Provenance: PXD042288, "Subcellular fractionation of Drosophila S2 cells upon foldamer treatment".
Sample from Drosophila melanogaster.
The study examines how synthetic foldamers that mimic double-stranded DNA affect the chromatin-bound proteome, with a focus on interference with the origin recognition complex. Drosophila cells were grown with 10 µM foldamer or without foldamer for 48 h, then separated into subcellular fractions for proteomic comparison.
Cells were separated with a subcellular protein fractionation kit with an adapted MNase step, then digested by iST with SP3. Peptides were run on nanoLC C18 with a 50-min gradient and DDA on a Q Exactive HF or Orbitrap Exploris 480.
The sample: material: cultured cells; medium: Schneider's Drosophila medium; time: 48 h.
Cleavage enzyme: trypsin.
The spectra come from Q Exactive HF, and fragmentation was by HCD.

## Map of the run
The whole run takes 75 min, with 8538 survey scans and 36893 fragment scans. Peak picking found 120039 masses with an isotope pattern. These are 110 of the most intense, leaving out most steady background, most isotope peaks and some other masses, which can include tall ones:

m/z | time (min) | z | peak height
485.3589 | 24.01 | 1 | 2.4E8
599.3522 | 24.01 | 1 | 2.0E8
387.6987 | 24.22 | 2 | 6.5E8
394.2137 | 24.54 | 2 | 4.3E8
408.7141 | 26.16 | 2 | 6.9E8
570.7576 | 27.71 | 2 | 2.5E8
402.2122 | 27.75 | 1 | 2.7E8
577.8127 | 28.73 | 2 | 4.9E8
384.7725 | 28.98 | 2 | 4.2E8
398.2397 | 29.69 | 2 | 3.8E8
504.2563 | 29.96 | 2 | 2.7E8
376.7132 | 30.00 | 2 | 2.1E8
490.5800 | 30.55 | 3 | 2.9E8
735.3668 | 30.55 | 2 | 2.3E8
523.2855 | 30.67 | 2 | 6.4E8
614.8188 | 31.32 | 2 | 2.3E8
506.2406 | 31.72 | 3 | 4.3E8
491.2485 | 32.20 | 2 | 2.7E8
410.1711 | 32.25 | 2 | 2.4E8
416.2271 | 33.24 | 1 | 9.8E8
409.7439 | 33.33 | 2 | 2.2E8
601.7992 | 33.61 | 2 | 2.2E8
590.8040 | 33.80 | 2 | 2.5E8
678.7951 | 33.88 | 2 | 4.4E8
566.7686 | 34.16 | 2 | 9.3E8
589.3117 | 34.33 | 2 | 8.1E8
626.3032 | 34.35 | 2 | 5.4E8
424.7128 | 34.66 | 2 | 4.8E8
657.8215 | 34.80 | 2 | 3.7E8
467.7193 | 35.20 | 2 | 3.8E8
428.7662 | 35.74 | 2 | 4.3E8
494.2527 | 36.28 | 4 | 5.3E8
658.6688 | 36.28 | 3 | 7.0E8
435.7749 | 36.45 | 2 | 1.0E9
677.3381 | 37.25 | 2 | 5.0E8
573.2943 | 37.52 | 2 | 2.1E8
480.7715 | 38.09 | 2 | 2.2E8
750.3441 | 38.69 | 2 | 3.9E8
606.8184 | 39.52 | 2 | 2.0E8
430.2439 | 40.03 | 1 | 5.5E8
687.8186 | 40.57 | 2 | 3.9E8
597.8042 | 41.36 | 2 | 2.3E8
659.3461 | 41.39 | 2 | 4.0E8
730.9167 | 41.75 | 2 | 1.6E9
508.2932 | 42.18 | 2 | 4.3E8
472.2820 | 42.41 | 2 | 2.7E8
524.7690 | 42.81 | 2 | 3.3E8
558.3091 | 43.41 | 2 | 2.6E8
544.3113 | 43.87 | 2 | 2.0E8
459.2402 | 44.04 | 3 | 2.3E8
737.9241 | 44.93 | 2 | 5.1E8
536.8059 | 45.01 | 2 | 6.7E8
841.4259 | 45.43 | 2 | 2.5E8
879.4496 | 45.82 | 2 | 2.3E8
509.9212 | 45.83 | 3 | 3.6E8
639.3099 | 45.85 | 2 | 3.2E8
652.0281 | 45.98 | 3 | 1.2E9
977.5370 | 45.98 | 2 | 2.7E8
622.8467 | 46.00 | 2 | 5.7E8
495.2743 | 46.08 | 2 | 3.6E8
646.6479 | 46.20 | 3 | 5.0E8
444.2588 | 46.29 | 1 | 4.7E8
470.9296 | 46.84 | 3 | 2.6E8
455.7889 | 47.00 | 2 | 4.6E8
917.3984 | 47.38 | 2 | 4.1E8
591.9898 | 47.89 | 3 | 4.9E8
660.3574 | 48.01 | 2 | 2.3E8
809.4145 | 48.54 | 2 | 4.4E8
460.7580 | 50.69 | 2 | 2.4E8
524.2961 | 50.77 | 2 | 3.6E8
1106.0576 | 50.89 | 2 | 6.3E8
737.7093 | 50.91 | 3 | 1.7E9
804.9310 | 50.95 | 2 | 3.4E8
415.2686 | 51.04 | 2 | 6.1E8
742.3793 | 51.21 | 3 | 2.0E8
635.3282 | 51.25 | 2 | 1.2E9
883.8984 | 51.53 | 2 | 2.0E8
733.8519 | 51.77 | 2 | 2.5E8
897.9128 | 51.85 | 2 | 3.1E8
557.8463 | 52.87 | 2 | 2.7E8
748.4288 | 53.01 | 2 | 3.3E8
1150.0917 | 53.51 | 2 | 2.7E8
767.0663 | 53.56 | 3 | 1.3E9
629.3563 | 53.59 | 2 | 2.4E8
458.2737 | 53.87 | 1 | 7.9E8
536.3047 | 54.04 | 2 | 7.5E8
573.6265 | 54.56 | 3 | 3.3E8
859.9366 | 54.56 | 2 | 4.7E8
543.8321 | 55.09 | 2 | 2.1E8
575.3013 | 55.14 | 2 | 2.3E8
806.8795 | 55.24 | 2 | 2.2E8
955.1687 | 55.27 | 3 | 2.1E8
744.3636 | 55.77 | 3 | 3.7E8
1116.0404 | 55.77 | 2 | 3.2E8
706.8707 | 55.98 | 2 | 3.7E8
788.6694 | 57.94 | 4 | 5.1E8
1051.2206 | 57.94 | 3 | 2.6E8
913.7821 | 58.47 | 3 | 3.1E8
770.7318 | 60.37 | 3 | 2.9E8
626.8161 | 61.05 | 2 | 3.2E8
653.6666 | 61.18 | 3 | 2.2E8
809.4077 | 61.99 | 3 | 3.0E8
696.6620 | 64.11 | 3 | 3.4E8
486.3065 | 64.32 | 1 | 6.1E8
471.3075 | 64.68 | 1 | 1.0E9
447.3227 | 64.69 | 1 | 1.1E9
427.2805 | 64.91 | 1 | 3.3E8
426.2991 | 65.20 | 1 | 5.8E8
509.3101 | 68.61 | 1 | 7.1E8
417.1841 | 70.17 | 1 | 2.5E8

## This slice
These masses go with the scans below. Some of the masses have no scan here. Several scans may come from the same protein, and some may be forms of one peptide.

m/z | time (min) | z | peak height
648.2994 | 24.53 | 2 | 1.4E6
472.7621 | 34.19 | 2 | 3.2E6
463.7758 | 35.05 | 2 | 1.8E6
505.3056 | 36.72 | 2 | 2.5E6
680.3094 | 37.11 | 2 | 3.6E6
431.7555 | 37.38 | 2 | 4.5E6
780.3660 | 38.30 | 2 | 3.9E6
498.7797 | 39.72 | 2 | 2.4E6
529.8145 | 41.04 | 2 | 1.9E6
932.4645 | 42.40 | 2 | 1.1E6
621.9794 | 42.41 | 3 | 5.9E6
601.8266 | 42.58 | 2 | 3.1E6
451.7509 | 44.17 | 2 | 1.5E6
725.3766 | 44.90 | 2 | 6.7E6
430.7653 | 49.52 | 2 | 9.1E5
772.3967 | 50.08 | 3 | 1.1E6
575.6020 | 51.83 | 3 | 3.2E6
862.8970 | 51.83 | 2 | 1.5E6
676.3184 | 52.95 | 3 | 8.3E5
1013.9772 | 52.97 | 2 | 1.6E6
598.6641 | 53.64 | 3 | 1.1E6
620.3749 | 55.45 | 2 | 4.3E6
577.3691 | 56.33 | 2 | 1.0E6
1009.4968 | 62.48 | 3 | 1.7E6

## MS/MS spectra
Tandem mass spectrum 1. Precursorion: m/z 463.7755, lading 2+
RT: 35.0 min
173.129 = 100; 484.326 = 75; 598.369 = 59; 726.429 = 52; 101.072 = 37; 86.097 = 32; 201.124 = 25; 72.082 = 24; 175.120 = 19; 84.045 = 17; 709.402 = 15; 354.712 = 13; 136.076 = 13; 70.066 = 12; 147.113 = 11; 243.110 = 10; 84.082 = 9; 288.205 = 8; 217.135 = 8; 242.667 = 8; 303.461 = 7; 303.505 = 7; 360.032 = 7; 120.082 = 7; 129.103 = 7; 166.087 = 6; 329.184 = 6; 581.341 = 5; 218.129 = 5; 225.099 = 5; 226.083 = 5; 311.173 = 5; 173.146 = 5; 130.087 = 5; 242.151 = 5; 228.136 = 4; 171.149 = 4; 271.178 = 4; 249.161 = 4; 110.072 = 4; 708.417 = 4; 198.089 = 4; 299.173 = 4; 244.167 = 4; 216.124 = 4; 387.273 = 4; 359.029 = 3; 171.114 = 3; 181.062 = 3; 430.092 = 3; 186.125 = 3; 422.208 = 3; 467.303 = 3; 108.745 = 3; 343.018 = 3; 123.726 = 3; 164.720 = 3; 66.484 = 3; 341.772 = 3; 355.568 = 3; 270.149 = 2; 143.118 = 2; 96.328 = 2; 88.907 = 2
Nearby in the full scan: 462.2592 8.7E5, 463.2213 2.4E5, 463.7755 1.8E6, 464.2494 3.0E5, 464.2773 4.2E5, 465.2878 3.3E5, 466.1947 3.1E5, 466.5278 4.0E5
Fragment annotation:
  70.066 immonium P
  72.082 immonium V
  84.045 immonium Q-NH3
  86.097 immonium L/I
  101.072 immonium Q
  173.129 a2
  175.120 y1
  201.124 b2
  242.151 internal LQ
  242.667 y4++
  243.110 internal QN
  271.178 y2-NH3
  288.205 y2
  311.173 b3-H2O
  329.184 b3
  387.273 y3
  467.303 y4-NH3
  484.326 y4
  581.341 y5-NH3
  598.369 y5
  709.402 y6-NH3
  726.429 y6
Candidates:
* SLQNPVLR	0.99
Source protein: LP02352p (Dmel\CG18596, Q9VD22)

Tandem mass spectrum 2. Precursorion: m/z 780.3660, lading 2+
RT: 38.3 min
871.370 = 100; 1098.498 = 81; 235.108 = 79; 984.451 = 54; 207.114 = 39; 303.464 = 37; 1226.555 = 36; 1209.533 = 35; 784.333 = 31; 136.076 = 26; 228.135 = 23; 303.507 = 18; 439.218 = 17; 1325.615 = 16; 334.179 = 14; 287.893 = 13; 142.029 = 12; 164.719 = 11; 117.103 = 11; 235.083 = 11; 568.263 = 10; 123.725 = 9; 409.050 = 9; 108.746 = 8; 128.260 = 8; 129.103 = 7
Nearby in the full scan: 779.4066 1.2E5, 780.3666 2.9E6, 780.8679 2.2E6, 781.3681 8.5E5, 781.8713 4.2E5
Fragment annotation:
  129.103 y1-H2O
  136.076 immonium Y
  207.114 a2
  228.135 internal VQ
  235.108 b2
  334.179 b3
  439.218 y3
  568.263 y4
  784.333 y6
  871.370 y7
  984.451 y8
  1098.498 y9
  1209.533 y10-NH3
  1226.555 y10
  1325.615 y11
Candidates:
* YAVQNLSSEEYEK	0.99
Source protein: LP02352p (Dmel\CG18596, Q9VD22)

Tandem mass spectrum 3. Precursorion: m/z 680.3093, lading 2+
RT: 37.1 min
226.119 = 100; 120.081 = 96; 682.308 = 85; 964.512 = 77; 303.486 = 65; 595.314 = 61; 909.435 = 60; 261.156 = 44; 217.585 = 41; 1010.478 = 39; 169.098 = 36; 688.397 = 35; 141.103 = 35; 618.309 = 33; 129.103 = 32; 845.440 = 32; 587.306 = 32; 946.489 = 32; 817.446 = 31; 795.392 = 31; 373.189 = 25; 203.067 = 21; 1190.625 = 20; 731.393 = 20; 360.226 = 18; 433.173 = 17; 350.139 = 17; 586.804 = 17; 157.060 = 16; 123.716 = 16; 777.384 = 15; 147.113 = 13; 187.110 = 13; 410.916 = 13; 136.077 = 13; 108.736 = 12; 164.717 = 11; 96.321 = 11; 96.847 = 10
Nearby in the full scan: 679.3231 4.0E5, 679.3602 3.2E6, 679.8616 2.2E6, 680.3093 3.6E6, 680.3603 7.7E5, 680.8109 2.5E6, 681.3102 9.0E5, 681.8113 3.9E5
Fragment annotation:
  120.081 immonium F
  129.103 y1-H2O
  147.113 y1
  203.067 b2
  350.139 b3
  433.173 b4-H2O
  618.309 y6-CH4SO
  682.308 y6
  731.393 y7-CH4SO
  777.384 y7-H2O
  795.392 y7
  845.440 y8-CH4SO
  909.435 y8
  946.489 y9-CH4SO
  1010.478 y9
Candidates:
* SDFTNLSM[Oxidation]TAEK	0.99
Source protein: LP02352p (Dmel\CG18596, Q9VD22)

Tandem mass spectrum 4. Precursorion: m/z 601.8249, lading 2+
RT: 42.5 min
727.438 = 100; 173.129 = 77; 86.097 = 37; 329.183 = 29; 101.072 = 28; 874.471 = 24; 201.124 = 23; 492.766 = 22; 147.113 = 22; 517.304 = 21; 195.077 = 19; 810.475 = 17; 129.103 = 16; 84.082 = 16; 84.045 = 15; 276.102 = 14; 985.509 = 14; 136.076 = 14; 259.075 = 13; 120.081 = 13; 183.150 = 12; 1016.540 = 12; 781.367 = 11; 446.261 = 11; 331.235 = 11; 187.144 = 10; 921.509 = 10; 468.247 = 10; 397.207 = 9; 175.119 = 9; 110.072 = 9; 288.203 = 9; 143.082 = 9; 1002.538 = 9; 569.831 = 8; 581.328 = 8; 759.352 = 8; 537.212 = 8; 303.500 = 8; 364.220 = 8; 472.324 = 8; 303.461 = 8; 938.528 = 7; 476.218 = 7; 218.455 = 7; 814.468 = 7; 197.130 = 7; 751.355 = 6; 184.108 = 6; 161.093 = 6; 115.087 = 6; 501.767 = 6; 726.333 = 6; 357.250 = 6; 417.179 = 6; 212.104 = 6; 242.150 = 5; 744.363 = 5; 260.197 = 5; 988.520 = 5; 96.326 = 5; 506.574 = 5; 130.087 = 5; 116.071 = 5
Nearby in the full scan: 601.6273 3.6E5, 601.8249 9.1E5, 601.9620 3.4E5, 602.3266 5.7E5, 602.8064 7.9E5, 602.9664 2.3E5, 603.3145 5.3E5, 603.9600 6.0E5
Fragment annotation:
  84.045 immonium Q-NH3
  84.082 immonium K-NH3
  86.097 immonium L/I
  101.072 immonium Q
  129.103 y1-H2O
  130.087 y1-NH3
  147.113 y1
  173.129 a2
  201.124 b2
  242.150 internal IQ
  260.197 y2
  276.102 internal QM[Oxidation]
  329.183 b3
  331.235 y3
  364.220 y7++
  397.207 internal PIAD
  446.261 y4
  468.247 internal PIADA
  476.218 b4
  492.766 y9-H2O++
  501.767 y9++
  517.304 y5
  569.831 precursor-CH4SO++
  581.328 internal PIADAL
  727.438 y7
  810.475 y8-CH4SO
  874.471 y8
  938.528 y9-CH4SO
  985.509 y9-NH3
  1002.538 y9
Candidates:
* SIQM[Oxidation]PIADALK	0.99
Source protein: LP02352p (Dmel\CG18596, Q9VD22)

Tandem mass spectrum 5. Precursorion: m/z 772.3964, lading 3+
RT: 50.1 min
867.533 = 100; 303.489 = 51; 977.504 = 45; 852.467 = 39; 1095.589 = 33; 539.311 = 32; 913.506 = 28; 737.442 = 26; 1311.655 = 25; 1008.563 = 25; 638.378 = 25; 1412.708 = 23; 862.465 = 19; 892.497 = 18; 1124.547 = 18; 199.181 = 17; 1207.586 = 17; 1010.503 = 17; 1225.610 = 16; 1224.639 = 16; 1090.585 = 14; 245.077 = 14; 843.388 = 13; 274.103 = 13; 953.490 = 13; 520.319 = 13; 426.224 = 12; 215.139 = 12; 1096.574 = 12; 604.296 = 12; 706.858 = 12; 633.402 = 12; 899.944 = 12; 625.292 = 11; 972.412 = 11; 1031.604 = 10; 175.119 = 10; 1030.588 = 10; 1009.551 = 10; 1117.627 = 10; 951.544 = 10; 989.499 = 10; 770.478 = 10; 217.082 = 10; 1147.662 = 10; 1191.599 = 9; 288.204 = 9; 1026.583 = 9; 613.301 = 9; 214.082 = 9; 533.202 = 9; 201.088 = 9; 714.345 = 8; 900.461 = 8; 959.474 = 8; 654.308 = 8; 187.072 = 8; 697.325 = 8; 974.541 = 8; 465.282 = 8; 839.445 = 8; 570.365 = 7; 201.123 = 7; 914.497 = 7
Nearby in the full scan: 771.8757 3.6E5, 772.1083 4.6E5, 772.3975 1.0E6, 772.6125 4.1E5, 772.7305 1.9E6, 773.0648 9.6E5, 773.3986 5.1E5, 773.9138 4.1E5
Fragment annotation: no assignments
Candidates: no confident match

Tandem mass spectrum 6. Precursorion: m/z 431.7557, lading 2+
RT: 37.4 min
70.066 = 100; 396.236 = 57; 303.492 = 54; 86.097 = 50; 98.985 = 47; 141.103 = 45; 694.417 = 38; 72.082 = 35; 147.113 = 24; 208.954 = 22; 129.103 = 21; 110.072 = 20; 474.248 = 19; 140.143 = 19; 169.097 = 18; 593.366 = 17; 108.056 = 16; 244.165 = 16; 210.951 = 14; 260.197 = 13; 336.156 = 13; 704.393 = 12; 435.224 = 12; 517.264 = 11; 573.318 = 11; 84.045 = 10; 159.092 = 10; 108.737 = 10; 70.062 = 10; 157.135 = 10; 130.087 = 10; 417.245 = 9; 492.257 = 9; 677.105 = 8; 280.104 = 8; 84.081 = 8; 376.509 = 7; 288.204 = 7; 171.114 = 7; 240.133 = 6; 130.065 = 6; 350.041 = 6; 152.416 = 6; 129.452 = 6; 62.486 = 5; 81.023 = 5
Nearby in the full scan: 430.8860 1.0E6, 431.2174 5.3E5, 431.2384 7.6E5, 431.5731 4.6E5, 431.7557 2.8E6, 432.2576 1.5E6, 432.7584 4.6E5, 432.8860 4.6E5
Fragment annotation:
  70.066 immonium P
  72.082 immonium V
  84.081 immonium K-NH3
  86.097 immonium L/I
  129.103 y1-H2O
  130.087 y1-NH3
  141.103 a2
  147.113 y1
  169.097 b2
  260.197 y2
  336.156 internal TSF
  396.236 y7++
  435.224 internal TSFV
  593.366 y5
  694.417 y6
Candidates:
* APTSFVIK	0.98
Source protein: LP02352p (Dmel\CG18596, Q9VD22)

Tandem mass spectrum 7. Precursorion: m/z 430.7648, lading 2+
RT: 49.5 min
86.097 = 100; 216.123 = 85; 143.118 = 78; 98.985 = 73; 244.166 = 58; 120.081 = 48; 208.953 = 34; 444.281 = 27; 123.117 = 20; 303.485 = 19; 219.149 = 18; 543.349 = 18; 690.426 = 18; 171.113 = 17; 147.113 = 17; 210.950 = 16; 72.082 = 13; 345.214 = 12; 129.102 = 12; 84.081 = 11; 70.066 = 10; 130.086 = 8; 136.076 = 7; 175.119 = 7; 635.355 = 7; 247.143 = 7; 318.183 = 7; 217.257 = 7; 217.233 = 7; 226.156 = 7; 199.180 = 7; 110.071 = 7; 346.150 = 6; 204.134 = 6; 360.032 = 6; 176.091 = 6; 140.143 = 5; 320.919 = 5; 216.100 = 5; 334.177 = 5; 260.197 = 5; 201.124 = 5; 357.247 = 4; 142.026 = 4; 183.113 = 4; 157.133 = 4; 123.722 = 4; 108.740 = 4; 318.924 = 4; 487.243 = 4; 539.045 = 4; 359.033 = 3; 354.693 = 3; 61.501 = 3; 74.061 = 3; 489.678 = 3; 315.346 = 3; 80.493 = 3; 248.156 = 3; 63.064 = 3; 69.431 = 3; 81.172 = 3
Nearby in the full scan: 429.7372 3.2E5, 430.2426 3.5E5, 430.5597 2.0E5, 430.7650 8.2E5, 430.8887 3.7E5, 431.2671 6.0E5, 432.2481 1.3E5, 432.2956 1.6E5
Fragment annotation:
  70.066 immonium P
  72.082 immonium V
  84.081 immonium K-NH3
  86.097 immonium L/I
  120.081 immonium F
  129.102 y1-H2O
  130.086 y1-NH3
  143.118 a2
  147.113 y1
  171.113 b2
  183.113 internal SL-H2O
  201.124 internal SL
  219.149 internal FV-CO
  226.156 y2-H2O
  244.166 y2
  247.143 internal FV
  318.183 b3
  334.177 internal FVS
  357.247 y3
  444.281 y4
  543.349 y5
  690.426 y6
Candidates:
* GLFVSLPK	0.99
Source protein: GH03795p (Dmel\CG18178, Q9VT38)

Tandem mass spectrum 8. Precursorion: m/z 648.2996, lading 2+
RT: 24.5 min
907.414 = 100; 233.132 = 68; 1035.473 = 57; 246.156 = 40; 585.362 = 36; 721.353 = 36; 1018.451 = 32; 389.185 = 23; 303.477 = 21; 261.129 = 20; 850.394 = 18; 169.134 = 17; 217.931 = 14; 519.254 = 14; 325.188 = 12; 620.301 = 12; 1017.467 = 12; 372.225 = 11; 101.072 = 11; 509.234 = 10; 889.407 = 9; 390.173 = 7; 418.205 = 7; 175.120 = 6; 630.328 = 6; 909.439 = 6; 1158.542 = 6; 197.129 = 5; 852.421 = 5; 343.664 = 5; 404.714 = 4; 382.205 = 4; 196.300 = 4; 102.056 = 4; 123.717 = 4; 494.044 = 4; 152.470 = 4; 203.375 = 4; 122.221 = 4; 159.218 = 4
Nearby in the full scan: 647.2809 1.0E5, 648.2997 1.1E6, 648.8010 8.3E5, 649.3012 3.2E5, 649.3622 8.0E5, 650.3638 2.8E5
Fragment annotation:
  101.072 immonium Q
  102.056 immonium E
  175.120 y1
  197.129 b2-CH4SO
  233.132 a2
  246.156 y2
  261.129 b2
  325.188 b3-CH4SO
  389.185 b3
  418.205 y4
  509.234 y10-H2O++
  519.254 y5
  620.301 y6
  721.353 y7
  850.394 y8
  889.407 y9-H2O
  907.414 y9
  1017.467 y10-H2O
  1018.451 y10-NH3
  1035.473 y10
Candidates:
* M[Oxidation]LQGETTTGDAR	0.99
Source protein: LP02352p (Dmel\CG18596, Q9VD22)

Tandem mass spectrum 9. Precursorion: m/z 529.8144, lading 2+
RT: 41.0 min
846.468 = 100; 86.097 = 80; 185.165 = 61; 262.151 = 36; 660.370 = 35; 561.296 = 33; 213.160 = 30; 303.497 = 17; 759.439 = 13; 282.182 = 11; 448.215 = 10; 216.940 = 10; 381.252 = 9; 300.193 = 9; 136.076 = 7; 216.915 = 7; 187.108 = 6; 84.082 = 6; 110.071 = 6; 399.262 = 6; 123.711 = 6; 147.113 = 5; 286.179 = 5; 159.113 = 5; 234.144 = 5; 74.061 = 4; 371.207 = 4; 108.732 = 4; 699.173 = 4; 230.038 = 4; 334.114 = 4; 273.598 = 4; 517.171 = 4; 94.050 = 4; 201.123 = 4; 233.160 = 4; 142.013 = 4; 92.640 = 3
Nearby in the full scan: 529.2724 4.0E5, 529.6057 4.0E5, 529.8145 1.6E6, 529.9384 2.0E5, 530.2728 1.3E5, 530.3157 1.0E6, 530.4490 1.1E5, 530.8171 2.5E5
Fragment annotation:
  86.097 immonium L/I
  159.113 internal VS-CO
  185.165 a2
  187.108 internal VS
  213.160 b2
  262.151 y2
  282.182 b3-H2O
  286.179 internal VSV
  300.193 b3
  381.252 b4-H2O
  399.262 b4
  448.215 y4
  561.296 y5
  660.370 y6
  759.439 y7
  846.468 y8
Candidates:
* LVSVVIADSR	0.99
Source protein: LP02352p (Dmel\CG18596, Q9VD22)

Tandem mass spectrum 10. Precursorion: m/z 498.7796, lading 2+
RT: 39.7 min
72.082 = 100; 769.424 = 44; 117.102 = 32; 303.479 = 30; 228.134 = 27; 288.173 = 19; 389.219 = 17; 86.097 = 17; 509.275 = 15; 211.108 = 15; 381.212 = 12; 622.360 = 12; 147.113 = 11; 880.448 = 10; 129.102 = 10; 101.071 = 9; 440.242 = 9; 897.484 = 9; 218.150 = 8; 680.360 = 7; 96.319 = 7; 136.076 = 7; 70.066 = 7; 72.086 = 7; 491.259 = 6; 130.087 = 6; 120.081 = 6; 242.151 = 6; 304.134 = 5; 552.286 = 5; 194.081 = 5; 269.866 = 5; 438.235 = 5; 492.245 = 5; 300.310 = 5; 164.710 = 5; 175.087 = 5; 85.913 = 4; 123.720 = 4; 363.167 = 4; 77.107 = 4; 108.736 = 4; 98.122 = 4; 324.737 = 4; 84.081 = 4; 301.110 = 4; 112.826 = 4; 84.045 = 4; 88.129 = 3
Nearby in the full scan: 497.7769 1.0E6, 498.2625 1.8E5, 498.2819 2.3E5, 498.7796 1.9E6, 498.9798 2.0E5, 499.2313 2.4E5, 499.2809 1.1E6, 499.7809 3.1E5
Fragment annotation:
  72.082 immonium V
  84.045 immonium Q-NH3
  84.081 immonium K-NH3
  86.097 immonium L/I
  101.071 immonium Q
  120.081 immonium F
  129.102 y1-H2O
  130.087 y1-NH3
  136.076 immonium Y
  147.113 y1
  211.108 b2-NH3
  218.150 y2
  228.134 b2
  242.151 internal IQ
  363.167 internal QYA
  381.212 y3
  389.219 internal QFI
  491.259 y4-H2O
  492.245 y4-NH3
  509.275 y4
  552.286 internal FIQY
  622.360 y5
  769.424 y6
  880.448 y7-NH3
  897.484 y7
Candidates:
* VQFIQYAK	0.99
Source protein: LP02352p (Dmel\CG18596, Q9VD22)

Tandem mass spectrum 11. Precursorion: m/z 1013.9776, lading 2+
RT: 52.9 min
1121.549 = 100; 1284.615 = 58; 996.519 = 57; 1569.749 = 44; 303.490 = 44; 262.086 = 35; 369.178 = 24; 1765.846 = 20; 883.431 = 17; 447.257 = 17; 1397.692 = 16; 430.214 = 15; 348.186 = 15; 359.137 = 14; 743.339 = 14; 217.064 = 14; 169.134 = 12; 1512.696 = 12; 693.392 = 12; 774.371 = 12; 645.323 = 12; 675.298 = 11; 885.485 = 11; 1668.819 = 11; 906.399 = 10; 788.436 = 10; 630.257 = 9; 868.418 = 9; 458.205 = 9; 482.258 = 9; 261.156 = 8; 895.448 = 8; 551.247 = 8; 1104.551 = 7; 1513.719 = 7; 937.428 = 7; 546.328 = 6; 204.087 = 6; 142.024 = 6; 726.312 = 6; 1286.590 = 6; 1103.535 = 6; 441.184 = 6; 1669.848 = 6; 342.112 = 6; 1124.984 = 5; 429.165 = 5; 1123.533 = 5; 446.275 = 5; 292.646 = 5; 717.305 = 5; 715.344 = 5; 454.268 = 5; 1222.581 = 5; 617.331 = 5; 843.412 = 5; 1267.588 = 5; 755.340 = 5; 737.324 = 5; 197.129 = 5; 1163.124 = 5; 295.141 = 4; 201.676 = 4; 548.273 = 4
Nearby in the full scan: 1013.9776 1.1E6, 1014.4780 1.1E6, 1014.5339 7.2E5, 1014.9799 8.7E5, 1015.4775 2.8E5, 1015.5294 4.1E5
Fragment annotation:
  169.134 internal PV-CO
  197.129 internal PV
  261.156 y2
  262.086 b2
  295.141 b3-CH4SO
  342.112 b3-NH3
  348.186 y3
  359.137 b3
  369.178 internal PVGD
  429.165 internal PESD
  430.214 a4
  441.184 b4-NH3
  447.257 y4
  458.205 b4
  482.258 internal PVGDI
  546.328 y5
  630.257 b6
  645.323 internal PVGDIY
  675.298 internal PESDFV
  693.392 y6
  715.344 a7
  726.312 b7-NH3
  743.339 b7
  883.431 y16++
  895.448 y8
  906.399 b8
  1103.535 y10-H2O
  1121.549 y10
  1267.588 y11-NH3
  1284.615 y11
  1397.692 y12
  1512.696 y13
  1569.749 y14
  1668.819 y15
  1765.846 y16
Candidates:
* M[Oxidation]NPVGDIYPESDFVVSNK	0.99
Source protein: LP02352p (Dmel\CG18596, Q9VD22)

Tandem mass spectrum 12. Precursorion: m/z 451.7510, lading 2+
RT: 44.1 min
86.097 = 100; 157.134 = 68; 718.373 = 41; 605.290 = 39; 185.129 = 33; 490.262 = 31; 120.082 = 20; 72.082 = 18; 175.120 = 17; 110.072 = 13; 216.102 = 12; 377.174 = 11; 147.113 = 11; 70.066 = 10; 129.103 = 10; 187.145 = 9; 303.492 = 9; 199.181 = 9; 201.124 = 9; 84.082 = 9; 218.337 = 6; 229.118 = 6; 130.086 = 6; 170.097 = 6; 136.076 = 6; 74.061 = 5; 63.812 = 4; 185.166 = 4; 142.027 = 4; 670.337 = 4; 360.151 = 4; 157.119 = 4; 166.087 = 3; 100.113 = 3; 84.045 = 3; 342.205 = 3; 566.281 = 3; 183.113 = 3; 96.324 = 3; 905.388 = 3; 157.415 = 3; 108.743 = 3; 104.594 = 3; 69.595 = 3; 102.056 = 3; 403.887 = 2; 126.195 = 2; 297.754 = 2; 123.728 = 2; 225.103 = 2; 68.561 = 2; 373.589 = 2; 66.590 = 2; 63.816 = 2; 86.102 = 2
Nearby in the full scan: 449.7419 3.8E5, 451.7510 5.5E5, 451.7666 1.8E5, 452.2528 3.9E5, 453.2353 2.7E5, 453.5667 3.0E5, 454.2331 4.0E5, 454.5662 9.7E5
Fragment annotation:
  86.097 immonium L/I
  157.134 a2
  175.120 y1
  183.113 internal LS-H2O
  185.129 b2
  201.124 internal LS
  229.118 internal LD
  342.205 internal LLD
  360.151 y3-NH3
  377.174 y3
  490.262 y4
  605.290 y5
  718.373 y6
Candidates:
* ALLDLSDR	0.98
Source protein: LP02352p (Dmel\CG18596, Q9VD22)

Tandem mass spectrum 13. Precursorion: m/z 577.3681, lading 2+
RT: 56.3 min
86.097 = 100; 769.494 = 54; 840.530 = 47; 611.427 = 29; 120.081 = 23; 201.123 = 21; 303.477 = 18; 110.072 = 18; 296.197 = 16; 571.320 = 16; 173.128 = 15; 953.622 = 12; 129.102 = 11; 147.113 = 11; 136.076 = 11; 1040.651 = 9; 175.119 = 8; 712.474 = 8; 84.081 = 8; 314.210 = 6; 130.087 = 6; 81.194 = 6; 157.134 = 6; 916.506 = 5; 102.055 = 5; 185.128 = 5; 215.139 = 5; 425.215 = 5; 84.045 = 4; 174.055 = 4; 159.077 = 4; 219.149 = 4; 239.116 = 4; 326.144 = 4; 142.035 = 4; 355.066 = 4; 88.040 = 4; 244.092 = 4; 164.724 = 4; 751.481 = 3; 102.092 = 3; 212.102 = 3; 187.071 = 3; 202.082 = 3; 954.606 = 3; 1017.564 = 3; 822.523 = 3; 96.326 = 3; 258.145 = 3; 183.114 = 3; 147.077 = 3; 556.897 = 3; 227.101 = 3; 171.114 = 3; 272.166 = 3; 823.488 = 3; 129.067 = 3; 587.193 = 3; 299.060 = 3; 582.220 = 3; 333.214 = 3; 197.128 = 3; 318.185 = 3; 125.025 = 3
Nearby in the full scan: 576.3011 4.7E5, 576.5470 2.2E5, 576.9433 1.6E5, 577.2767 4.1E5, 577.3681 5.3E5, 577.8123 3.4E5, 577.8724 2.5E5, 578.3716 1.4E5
Fragment annotation:
  86.097 immonium L/I
  129.067 internal AG
  157.134 internal LA-CO
  159.077 internal GT
  173.128 a2
  175.119 y1
  183.114 b2-H2O
  185.128 internal LA
  201.123 b2
  296.197 b3-H2O
  314.210 b3
  611.427 y5
  712.474 y6
  751.481 y7-H2O
  769.494 y7
  822.523 y8-H2O
  840.530 y8
  953.622 y9
  1040.651 y10
Candidates:
* LSLAGTPLILR	0.99
Source protein: GH03795p (Dmel\CG18178, Q9VT38)

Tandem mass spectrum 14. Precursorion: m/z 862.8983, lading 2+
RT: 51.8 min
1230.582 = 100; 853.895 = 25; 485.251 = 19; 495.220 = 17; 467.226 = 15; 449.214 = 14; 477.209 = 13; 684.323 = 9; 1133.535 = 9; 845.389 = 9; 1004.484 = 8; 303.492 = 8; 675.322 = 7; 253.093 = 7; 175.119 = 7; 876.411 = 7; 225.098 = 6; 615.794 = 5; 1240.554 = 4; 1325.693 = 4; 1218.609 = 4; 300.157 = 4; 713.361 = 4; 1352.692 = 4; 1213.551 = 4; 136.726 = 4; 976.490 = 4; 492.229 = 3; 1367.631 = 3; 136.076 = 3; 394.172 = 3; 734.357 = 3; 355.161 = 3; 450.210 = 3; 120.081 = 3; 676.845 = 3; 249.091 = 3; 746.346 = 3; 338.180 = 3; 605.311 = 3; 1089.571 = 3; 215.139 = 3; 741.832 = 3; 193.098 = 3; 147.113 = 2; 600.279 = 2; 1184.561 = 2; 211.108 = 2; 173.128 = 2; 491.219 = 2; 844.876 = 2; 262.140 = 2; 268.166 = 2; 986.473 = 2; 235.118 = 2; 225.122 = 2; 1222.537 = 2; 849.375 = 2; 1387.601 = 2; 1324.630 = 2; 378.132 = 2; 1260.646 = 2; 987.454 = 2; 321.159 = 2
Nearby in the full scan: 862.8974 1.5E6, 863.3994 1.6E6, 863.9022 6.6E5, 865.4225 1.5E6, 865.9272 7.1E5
Fragment annotation:
  120.081 immonium F
  136.076 immonium Y
  175.119 y1
  215.139 a2
  225.098 internal DH-CO
  225.122 b2-H2O
  235.118 internal HP
  253.093 internal DH
  321.159 y2-NH3
  338.180 y2
  355.161 internal PEQ
  467.226 a4
  477.209 b4-H2O
  485.251 y3
  495.220 b4
  600.279 y4
  615.794 y9++
  675.322 y10-H2O++
  684.323 y10++
  713.361 y5
  741.832 y11++
  849.375 b7
  853.895 precursor-H2O++
  986.473 y7-H2O
  987.454 y7-NH3
  1004.484 y7
  1133.535 y8
  1213.551 y9-NH3
  1222.537 b10-H2O
  1230.582 y9
  1240.554 b10
  1367.631 y10
Candidates:
* ELDHPEQYLDFYR	0.99
Source protein: LP02352p (Dmel\CG18596, Q9VD22)

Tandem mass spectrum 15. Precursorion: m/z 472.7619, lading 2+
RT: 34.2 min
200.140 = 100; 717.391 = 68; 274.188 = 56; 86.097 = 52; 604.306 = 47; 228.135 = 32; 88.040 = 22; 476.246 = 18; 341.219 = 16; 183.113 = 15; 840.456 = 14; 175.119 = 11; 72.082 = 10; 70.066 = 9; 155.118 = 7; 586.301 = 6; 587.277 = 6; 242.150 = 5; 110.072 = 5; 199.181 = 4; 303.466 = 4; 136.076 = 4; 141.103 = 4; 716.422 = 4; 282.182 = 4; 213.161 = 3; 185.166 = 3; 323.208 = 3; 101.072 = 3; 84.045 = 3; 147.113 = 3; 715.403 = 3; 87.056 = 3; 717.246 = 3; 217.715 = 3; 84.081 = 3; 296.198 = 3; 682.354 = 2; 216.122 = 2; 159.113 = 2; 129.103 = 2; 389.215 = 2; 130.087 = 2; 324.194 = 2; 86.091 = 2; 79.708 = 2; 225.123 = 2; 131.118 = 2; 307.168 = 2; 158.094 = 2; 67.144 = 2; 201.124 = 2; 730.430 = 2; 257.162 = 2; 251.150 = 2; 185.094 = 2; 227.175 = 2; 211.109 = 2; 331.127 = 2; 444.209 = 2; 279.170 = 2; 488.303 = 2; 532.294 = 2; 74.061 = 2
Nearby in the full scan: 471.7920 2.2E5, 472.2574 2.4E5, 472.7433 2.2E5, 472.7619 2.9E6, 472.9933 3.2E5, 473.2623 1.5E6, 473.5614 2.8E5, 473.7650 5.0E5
Fragment annotation:
  72.082 immonium V
  84.045 immonium Q-NH3
  86.097 immonium L/I
  87.056 a1
  88.040 immonium D
  101.072 immonium Q
  158.094 y1-NH3
  175.119 y1
  199.181 internal LL-CO
  200.140 a2
  211.109 b2-NH3
  227.175 internal LL
  228.135 b2
  242.150 internal LQ
  257.162 y2-NH3
  274.188 y2
  323.208 b3-H2O
  324.194 b3-NH3
  331.127 internal QSD
  341.219 b3
  389.215 y3
  444.209 internal LQSD
  476.246 y4
  586.301 y5-H2O
  587.277 y5-NH3
  604.306 y5
  717.391 y6
Candidates:
* NLLQSDVR	0.99
Source protein: LP02352p (Dmel\CG18596, Q9VD22)

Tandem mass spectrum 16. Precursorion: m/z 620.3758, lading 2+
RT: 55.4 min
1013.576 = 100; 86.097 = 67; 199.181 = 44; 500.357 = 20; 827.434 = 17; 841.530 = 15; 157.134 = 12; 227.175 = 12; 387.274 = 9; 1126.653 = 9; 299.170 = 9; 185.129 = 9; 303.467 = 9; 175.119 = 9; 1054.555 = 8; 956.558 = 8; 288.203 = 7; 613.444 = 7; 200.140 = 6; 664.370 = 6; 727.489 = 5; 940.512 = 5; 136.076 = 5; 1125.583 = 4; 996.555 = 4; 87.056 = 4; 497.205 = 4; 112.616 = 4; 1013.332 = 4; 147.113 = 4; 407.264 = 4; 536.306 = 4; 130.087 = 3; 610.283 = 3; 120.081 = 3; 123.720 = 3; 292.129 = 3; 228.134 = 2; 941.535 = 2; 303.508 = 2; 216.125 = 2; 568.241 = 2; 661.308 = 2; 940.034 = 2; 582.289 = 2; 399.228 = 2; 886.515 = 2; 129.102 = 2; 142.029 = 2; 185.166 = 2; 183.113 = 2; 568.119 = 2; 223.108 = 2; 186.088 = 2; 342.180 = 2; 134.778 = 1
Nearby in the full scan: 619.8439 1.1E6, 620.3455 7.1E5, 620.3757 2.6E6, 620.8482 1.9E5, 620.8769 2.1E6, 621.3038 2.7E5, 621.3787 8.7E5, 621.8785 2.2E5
Fragment annotation:
  86.097 immonium L/I
  87.056 immonium N
  175.119 y1
  199.181 a2
  200.140 internal NI-CO
  227.175 b2
  228.134 internal NI
  288.203 y2
  342.180 internal NNI
  387.274 y3
  399.228 b4
  500.357 y4
  610.283 b6-NH3
  613.444 y5
  727.489 y6
  841.530 y7
  956.558 y8
  996.555 y9-NH3
  1013.576 y9
  1126.653 y10
Candidates:
* LLGDNNILVLR	0.99
Source protein: LP02352p (Dmel\CG18596, Q9VD22)
Probable co-eluting peptide: LANLYQEFIK, charge 2, m/z 619.84; its peaks: y1 147.113, b2 185.129, b3 299.170, y3 407.264, y4 536.306, y5 664.370, y6 827.434, y7 940.512, y8 1054.555

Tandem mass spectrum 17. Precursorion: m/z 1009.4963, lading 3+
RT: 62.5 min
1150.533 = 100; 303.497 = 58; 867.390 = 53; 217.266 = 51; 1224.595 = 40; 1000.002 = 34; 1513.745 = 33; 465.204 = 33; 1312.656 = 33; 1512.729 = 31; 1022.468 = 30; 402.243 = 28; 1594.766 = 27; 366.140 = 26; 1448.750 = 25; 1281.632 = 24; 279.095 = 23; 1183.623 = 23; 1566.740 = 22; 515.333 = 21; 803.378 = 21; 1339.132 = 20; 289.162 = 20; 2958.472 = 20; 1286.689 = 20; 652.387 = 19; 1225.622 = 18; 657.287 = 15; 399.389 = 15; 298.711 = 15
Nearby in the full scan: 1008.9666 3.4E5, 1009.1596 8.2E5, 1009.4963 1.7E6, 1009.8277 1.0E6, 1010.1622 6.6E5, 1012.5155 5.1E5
Fragment annotation:
  289.162 y2
  402.243 y3
  465.204 b4
  515.333 y4
  652.387 y5
  1183.623 y9
  1224.595 y21++
  1312.656 y10
  1512.729 y12
Candidates:
* SVYDLDTSFLESGVSLEQM[Oxidation]QQHLLNR via the M+1 peak	0.55
* SVYDLDTSFLESGVSLEQM[Oxidation]QQ[Deamidated]HLLNR	0.10
* SVYDLDTSFLESGVSLEQM[Oxidation]Q[Deamidated]QHLLNR	0.10
* SVYDLDTSFLESGVSLEQ[Deamidated]M[Oxidation]QQHLLNR	0.10
A deamidated peptide is hard to tell from a heavier isotope of the unmodified one.
Source protein: LP02352p (Dmel\CG18596, Q9VD22)

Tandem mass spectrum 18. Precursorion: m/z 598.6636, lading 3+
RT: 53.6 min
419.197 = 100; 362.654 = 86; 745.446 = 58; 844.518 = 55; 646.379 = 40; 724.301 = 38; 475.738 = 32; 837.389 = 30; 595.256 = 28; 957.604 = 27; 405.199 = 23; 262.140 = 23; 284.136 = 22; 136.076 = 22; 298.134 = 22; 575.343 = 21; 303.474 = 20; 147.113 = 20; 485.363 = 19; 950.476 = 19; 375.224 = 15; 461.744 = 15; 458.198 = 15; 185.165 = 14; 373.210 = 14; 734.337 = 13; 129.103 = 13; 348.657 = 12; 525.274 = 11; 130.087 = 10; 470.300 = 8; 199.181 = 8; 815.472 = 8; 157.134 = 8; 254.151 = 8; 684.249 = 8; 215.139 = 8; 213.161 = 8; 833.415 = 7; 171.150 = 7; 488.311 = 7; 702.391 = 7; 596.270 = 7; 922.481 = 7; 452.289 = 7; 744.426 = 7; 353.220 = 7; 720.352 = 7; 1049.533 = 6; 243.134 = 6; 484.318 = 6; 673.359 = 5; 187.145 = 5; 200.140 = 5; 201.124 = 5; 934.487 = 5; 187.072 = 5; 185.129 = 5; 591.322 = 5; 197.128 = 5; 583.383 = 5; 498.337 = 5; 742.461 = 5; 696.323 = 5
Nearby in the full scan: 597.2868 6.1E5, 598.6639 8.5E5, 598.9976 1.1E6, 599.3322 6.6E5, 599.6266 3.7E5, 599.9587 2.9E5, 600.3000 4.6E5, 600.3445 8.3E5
Fragment annotation:
  129.103 y1-H2O
  130.087 y1-NH3
  147.113 y1
  185.165 internal IV-CO
  201.124 internal SL
  213.161 internal IV
  215.139 internal EL-CO
  243.134 internal EL
  262.140 y2
  298.134 b5++
  362.654 b6++
  375.224 y3
  419.197 b7++
  458.198 b4
  470.300 y4-H2O
  475.738 b8++
  488.311 y4
  525.274 b9++
  575.343 y5
  595.256 b5
  646.379 y6
  724.301 b6
  745.446 y7
  837.389 b7
  844.518 y8
  922.481 a8
  950.476 b8
  957.604 y9
  1049.533 b9
Candidates:
* ARDDHELIVVASLIDK	0.99
Source protein: LP02352p (Dmel\CG18596, Q9VD22)

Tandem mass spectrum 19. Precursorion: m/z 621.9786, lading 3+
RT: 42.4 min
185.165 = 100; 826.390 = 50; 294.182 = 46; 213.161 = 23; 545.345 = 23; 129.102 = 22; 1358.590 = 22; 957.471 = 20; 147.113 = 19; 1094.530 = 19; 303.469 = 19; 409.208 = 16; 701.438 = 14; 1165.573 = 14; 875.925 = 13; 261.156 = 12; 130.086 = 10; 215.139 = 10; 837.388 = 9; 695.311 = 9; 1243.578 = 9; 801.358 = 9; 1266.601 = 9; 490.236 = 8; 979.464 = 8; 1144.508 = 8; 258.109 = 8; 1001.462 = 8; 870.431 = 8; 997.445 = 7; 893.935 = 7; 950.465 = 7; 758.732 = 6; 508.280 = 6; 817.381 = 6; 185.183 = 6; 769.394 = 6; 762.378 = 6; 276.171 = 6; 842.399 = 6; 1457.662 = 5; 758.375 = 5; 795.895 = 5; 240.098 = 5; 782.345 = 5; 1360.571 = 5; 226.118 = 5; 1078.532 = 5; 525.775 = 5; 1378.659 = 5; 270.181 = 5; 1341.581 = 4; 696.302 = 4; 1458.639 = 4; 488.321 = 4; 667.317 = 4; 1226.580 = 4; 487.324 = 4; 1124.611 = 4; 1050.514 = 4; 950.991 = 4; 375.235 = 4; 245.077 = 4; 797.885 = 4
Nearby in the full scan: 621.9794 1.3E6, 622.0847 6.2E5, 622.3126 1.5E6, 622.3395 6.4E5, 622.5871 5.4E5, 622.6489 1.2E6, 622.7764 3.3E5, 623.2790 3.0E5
Fragment annotation:
  129.102 y1-H2O
  130.086 y1-NH3
  147.113 y1
  185.165 a2
  213.161 b2
  240.098 internal EQ-H2O
  258.109 internal EQ
  270.181 b3
  276.171 y2-H2O
  294.182 y2
  409.208 y3
  508.280 y4
  769.394 y6
  797.885 y14++
  817.381 y15-H2O++
  826.390 y15++
  870.431 y7
  875.925 y16++
  957.471 y8
  1078.532 b11-NH3
  1094.530 y9
  1165.573 y10
  1266.601 y11
Candidates:
* IVGAEQTAHSTNFVDFK	0.99
Source protein: LP02352p (Dmel\CG18596, Q9VD22)

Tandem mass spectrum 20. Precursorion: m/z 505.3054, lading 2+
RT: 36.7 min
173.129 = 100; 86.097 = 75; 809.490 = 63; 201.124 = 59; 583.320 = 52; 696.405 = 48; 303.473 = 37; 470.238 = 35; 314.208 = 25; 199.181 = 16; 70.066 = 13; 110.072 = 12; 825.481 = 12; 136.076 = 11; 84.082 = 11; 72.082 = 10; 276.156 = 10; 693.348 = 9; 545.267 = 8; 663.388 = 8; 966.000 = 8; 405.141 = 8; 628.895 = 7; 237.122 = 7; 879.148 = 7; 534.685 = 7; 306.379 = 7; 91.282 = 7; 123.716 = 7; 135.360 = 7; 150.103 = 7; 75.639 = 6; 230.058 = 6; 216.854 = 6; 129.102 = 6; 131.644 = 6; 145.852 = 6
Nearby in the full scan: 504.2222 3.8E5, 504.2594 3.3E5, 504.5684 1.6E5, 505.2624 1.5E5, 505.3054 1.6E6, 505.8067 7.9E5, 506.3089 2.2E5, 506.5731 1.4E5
Fragment annotation:
  84.082 immonium K-NH3
  86.097 immonium L/I
  110.072 immonium H
  129.102 y1-H2O
  173.129 a2
  201.124 b2
  276.156 y2
  314.208 b3
  470.238 y4
  583.320 y5
  696.405 y6
  809.490 y7
Candidates:
* SILLLGHEK	0.99
Source protein: LP02352p (Dmel\CG18596, Q9VD22)

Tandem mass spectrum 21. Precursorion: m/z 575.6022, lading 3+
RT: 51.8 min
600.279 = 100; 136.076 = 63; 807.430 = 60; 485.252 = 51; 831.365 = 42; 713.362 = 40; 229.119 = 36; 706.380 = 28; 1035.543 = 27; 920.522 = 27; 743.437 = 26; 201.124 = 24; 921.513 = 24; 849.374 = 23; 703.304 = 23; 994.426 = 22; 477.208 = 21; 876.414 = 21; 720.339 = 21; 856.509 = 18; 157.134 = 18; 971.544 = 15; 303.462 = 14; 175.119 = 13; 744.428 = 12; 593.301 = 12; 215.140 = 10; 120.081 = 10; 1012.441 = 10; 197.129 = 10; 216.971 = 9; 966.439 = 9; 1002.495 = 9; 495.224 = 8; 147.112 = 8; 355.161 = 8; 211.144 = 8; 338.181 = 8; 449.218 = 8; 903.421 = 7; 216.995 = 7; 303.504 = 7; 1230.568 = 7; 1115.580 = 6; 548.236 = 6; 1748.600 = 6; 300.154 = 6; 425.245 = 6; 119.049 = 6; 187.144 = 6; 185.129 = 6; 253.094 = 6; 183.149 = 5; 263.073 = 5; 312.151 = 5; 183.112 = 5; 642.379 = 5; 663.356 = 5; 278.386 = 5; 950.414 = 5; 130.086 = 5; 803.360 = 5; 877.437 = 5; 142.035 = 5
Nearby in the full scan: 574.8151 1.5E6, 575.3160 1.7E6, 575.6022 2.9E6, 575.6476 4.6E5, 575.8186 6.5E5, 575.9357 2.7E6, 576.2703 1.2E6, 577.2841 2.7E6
Same neutral mass as scan 14, in a different charge state and at about the same time. Recurring here: that scan's b4, b7, y1, y2, y3, y4, y5 and y9.
Fragment annotation:
  120.081 immonium F
  136.076 immonium Y
  175.119 y1
  215.140 a2
  253.094 internal DH
  338.181 y2
  355.161 internal PEQ
  477.208 b4-H2O
  485.252 y3
  495.224 b4
  600.279 y4
  703.304 b6-H2O
  713.362 y5
  831.365 b7-H2O
  849.374 b7
  876.414 y6
  994.426 b8-H2O
  1012.441 b8
  1230.568 y9
Candidates:
* ELDHPEQYLDFYR	0.99
Source protein: LP02352p (Dmel\CG18596, Q9VD22)
Probable co-eluting peptide: IDITIM[Oxidation]DALK, charge 2, m/z 574.81; its peaks: y1 147.112, b2 229.119, y5 593.301, y6 706.380, y7 807.430, y9 1035.543

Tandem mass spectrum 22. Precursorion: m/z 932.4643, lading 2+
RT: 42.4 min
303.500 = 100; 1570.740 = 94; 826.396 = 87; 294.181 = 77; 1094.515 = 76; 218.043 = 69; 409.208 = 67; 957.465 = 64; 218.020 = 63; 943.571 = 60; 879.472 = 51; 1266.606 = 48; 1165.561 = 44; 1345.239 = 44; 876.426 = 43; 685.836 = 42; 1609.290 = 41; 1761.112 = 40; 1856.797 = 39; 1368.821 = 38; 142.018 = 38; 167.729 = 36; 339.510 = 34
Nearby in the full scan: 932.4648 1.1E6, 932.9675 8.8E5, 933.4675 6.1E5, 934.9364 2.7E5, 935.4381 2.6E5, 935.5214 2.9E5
The same neutral mass as scan 19, in a different charge state and at about the same time. The peaks in common include scan 19's y2, y3, y8, y9, y10, y11 and y15++.
Fragment annotation:
  294.181 y2
  409.208 y3
  826.396 y15++
  957.465 y8
  1094.515 y9
  1165.561 y10
  1266.606 y11
  1570.740 b15
Candidates:
* IVGAEQTAHSTNFVDFK	0.90
Source protein: LP02352p (Dmel\CG18596, Q9VD22)

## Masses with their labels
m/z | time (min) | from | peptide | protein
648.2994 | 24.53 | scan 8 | M[Oxidation]LQGETTTGDAR | LP02352p (Q9VD22)
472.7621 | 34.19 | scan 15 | NLLQSDVR | LP02352p (Q9VD22)
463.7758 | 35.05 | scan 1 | SLQNPVLR | LP02352p (Q9VD22)
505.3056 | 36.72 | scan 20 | SILLLGHEK | LP02352p (Q9VD22)
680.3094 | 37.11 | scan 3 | SDFTNLSM[Oxidation]TAEK | LP02352p (Q9VD22)
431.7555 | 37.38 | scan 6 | APTSFVIK | LP02352p (Q9VD22)
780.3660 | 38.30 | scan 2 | YAVQNLSSEEYEK | LP02352p (Q9VD22)
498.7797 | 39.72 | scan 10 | VQFIQYAK | LP02352p (Q9VD22)
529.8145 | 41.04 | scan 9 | LVSVVIADSR | LP02352p (Q9VD22)
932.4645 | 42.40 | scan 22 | IVGAEQTAHSTNFVDFK | LP02352p (Q9VD22)
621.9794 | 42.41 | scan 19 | IVGAEQTAHSTNFVDFK | LP02352p (Q9VD22)
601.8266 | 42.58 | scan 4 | SIQM[Oxidation]PIADALK | LP02352p (Q9VD22)
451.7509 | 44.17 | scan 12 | ALLDLSDR | LP02352p (Q9VD22)
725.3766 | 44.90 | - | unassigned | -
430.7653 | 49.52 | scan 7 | GLFVSLPK | GH03795p (Q9VT38)
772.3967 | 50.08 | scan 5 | unassigned | -
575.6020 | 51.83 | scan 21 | ELDHPEQYLDFYR | LP02352p (Q9VD22)
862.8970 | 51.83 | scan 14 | ELDHPEQYLDFYR | LP02352p (Q9VD22)
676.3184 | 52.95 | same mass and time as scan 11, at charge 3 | M[Oxidation]NPVGDIYPESDFVVSNK | LP02352p (Q9VD22)
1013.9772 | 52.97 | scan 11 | M[Oxidation]NPVGDIYPESDFVVSNK | LP02352p (Q9VD22)
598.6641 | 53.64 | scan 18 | ARDDHELIVVASLIDK | LP02352p (Q9VD22)
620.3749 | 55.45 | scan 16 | LLGDNNILVLR | LP02352p (Q9VD22)
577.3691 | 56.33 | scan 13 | LSLAGTPLILR | GH03795p (Q9VT38)
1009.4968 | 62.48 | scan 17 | SVYDLDTSFLESGVSLEQM[Oxidation]QQHLLNR via the M+1 peak (uncertain) | LP02352p (Q9VD22)

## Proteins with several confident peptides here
- Scans 1, 2, 3, 4, 6, 8, 9, 10, 11, 12, 14, 15, 16, 17, 18, 19, 20, 21 and 22: 17 peptides of LP02352p (Dmel\CG18596, Q9VD22). These scans cover residues 84-93, 171-178, 259-269, 371-378, 484-522, 613-625, 649-656, 658-669, 686-693, 737-744, 857-867, 962-995, 1025-1036, 1062-1078 and 1083-1091 of its 1136 residues.
- Scans 7 and 13: 2 peptides of GH03795p (Dmel\CG18178, Q9VT38). These scans cover residues 169-176 and 278-288 of its 374 residues.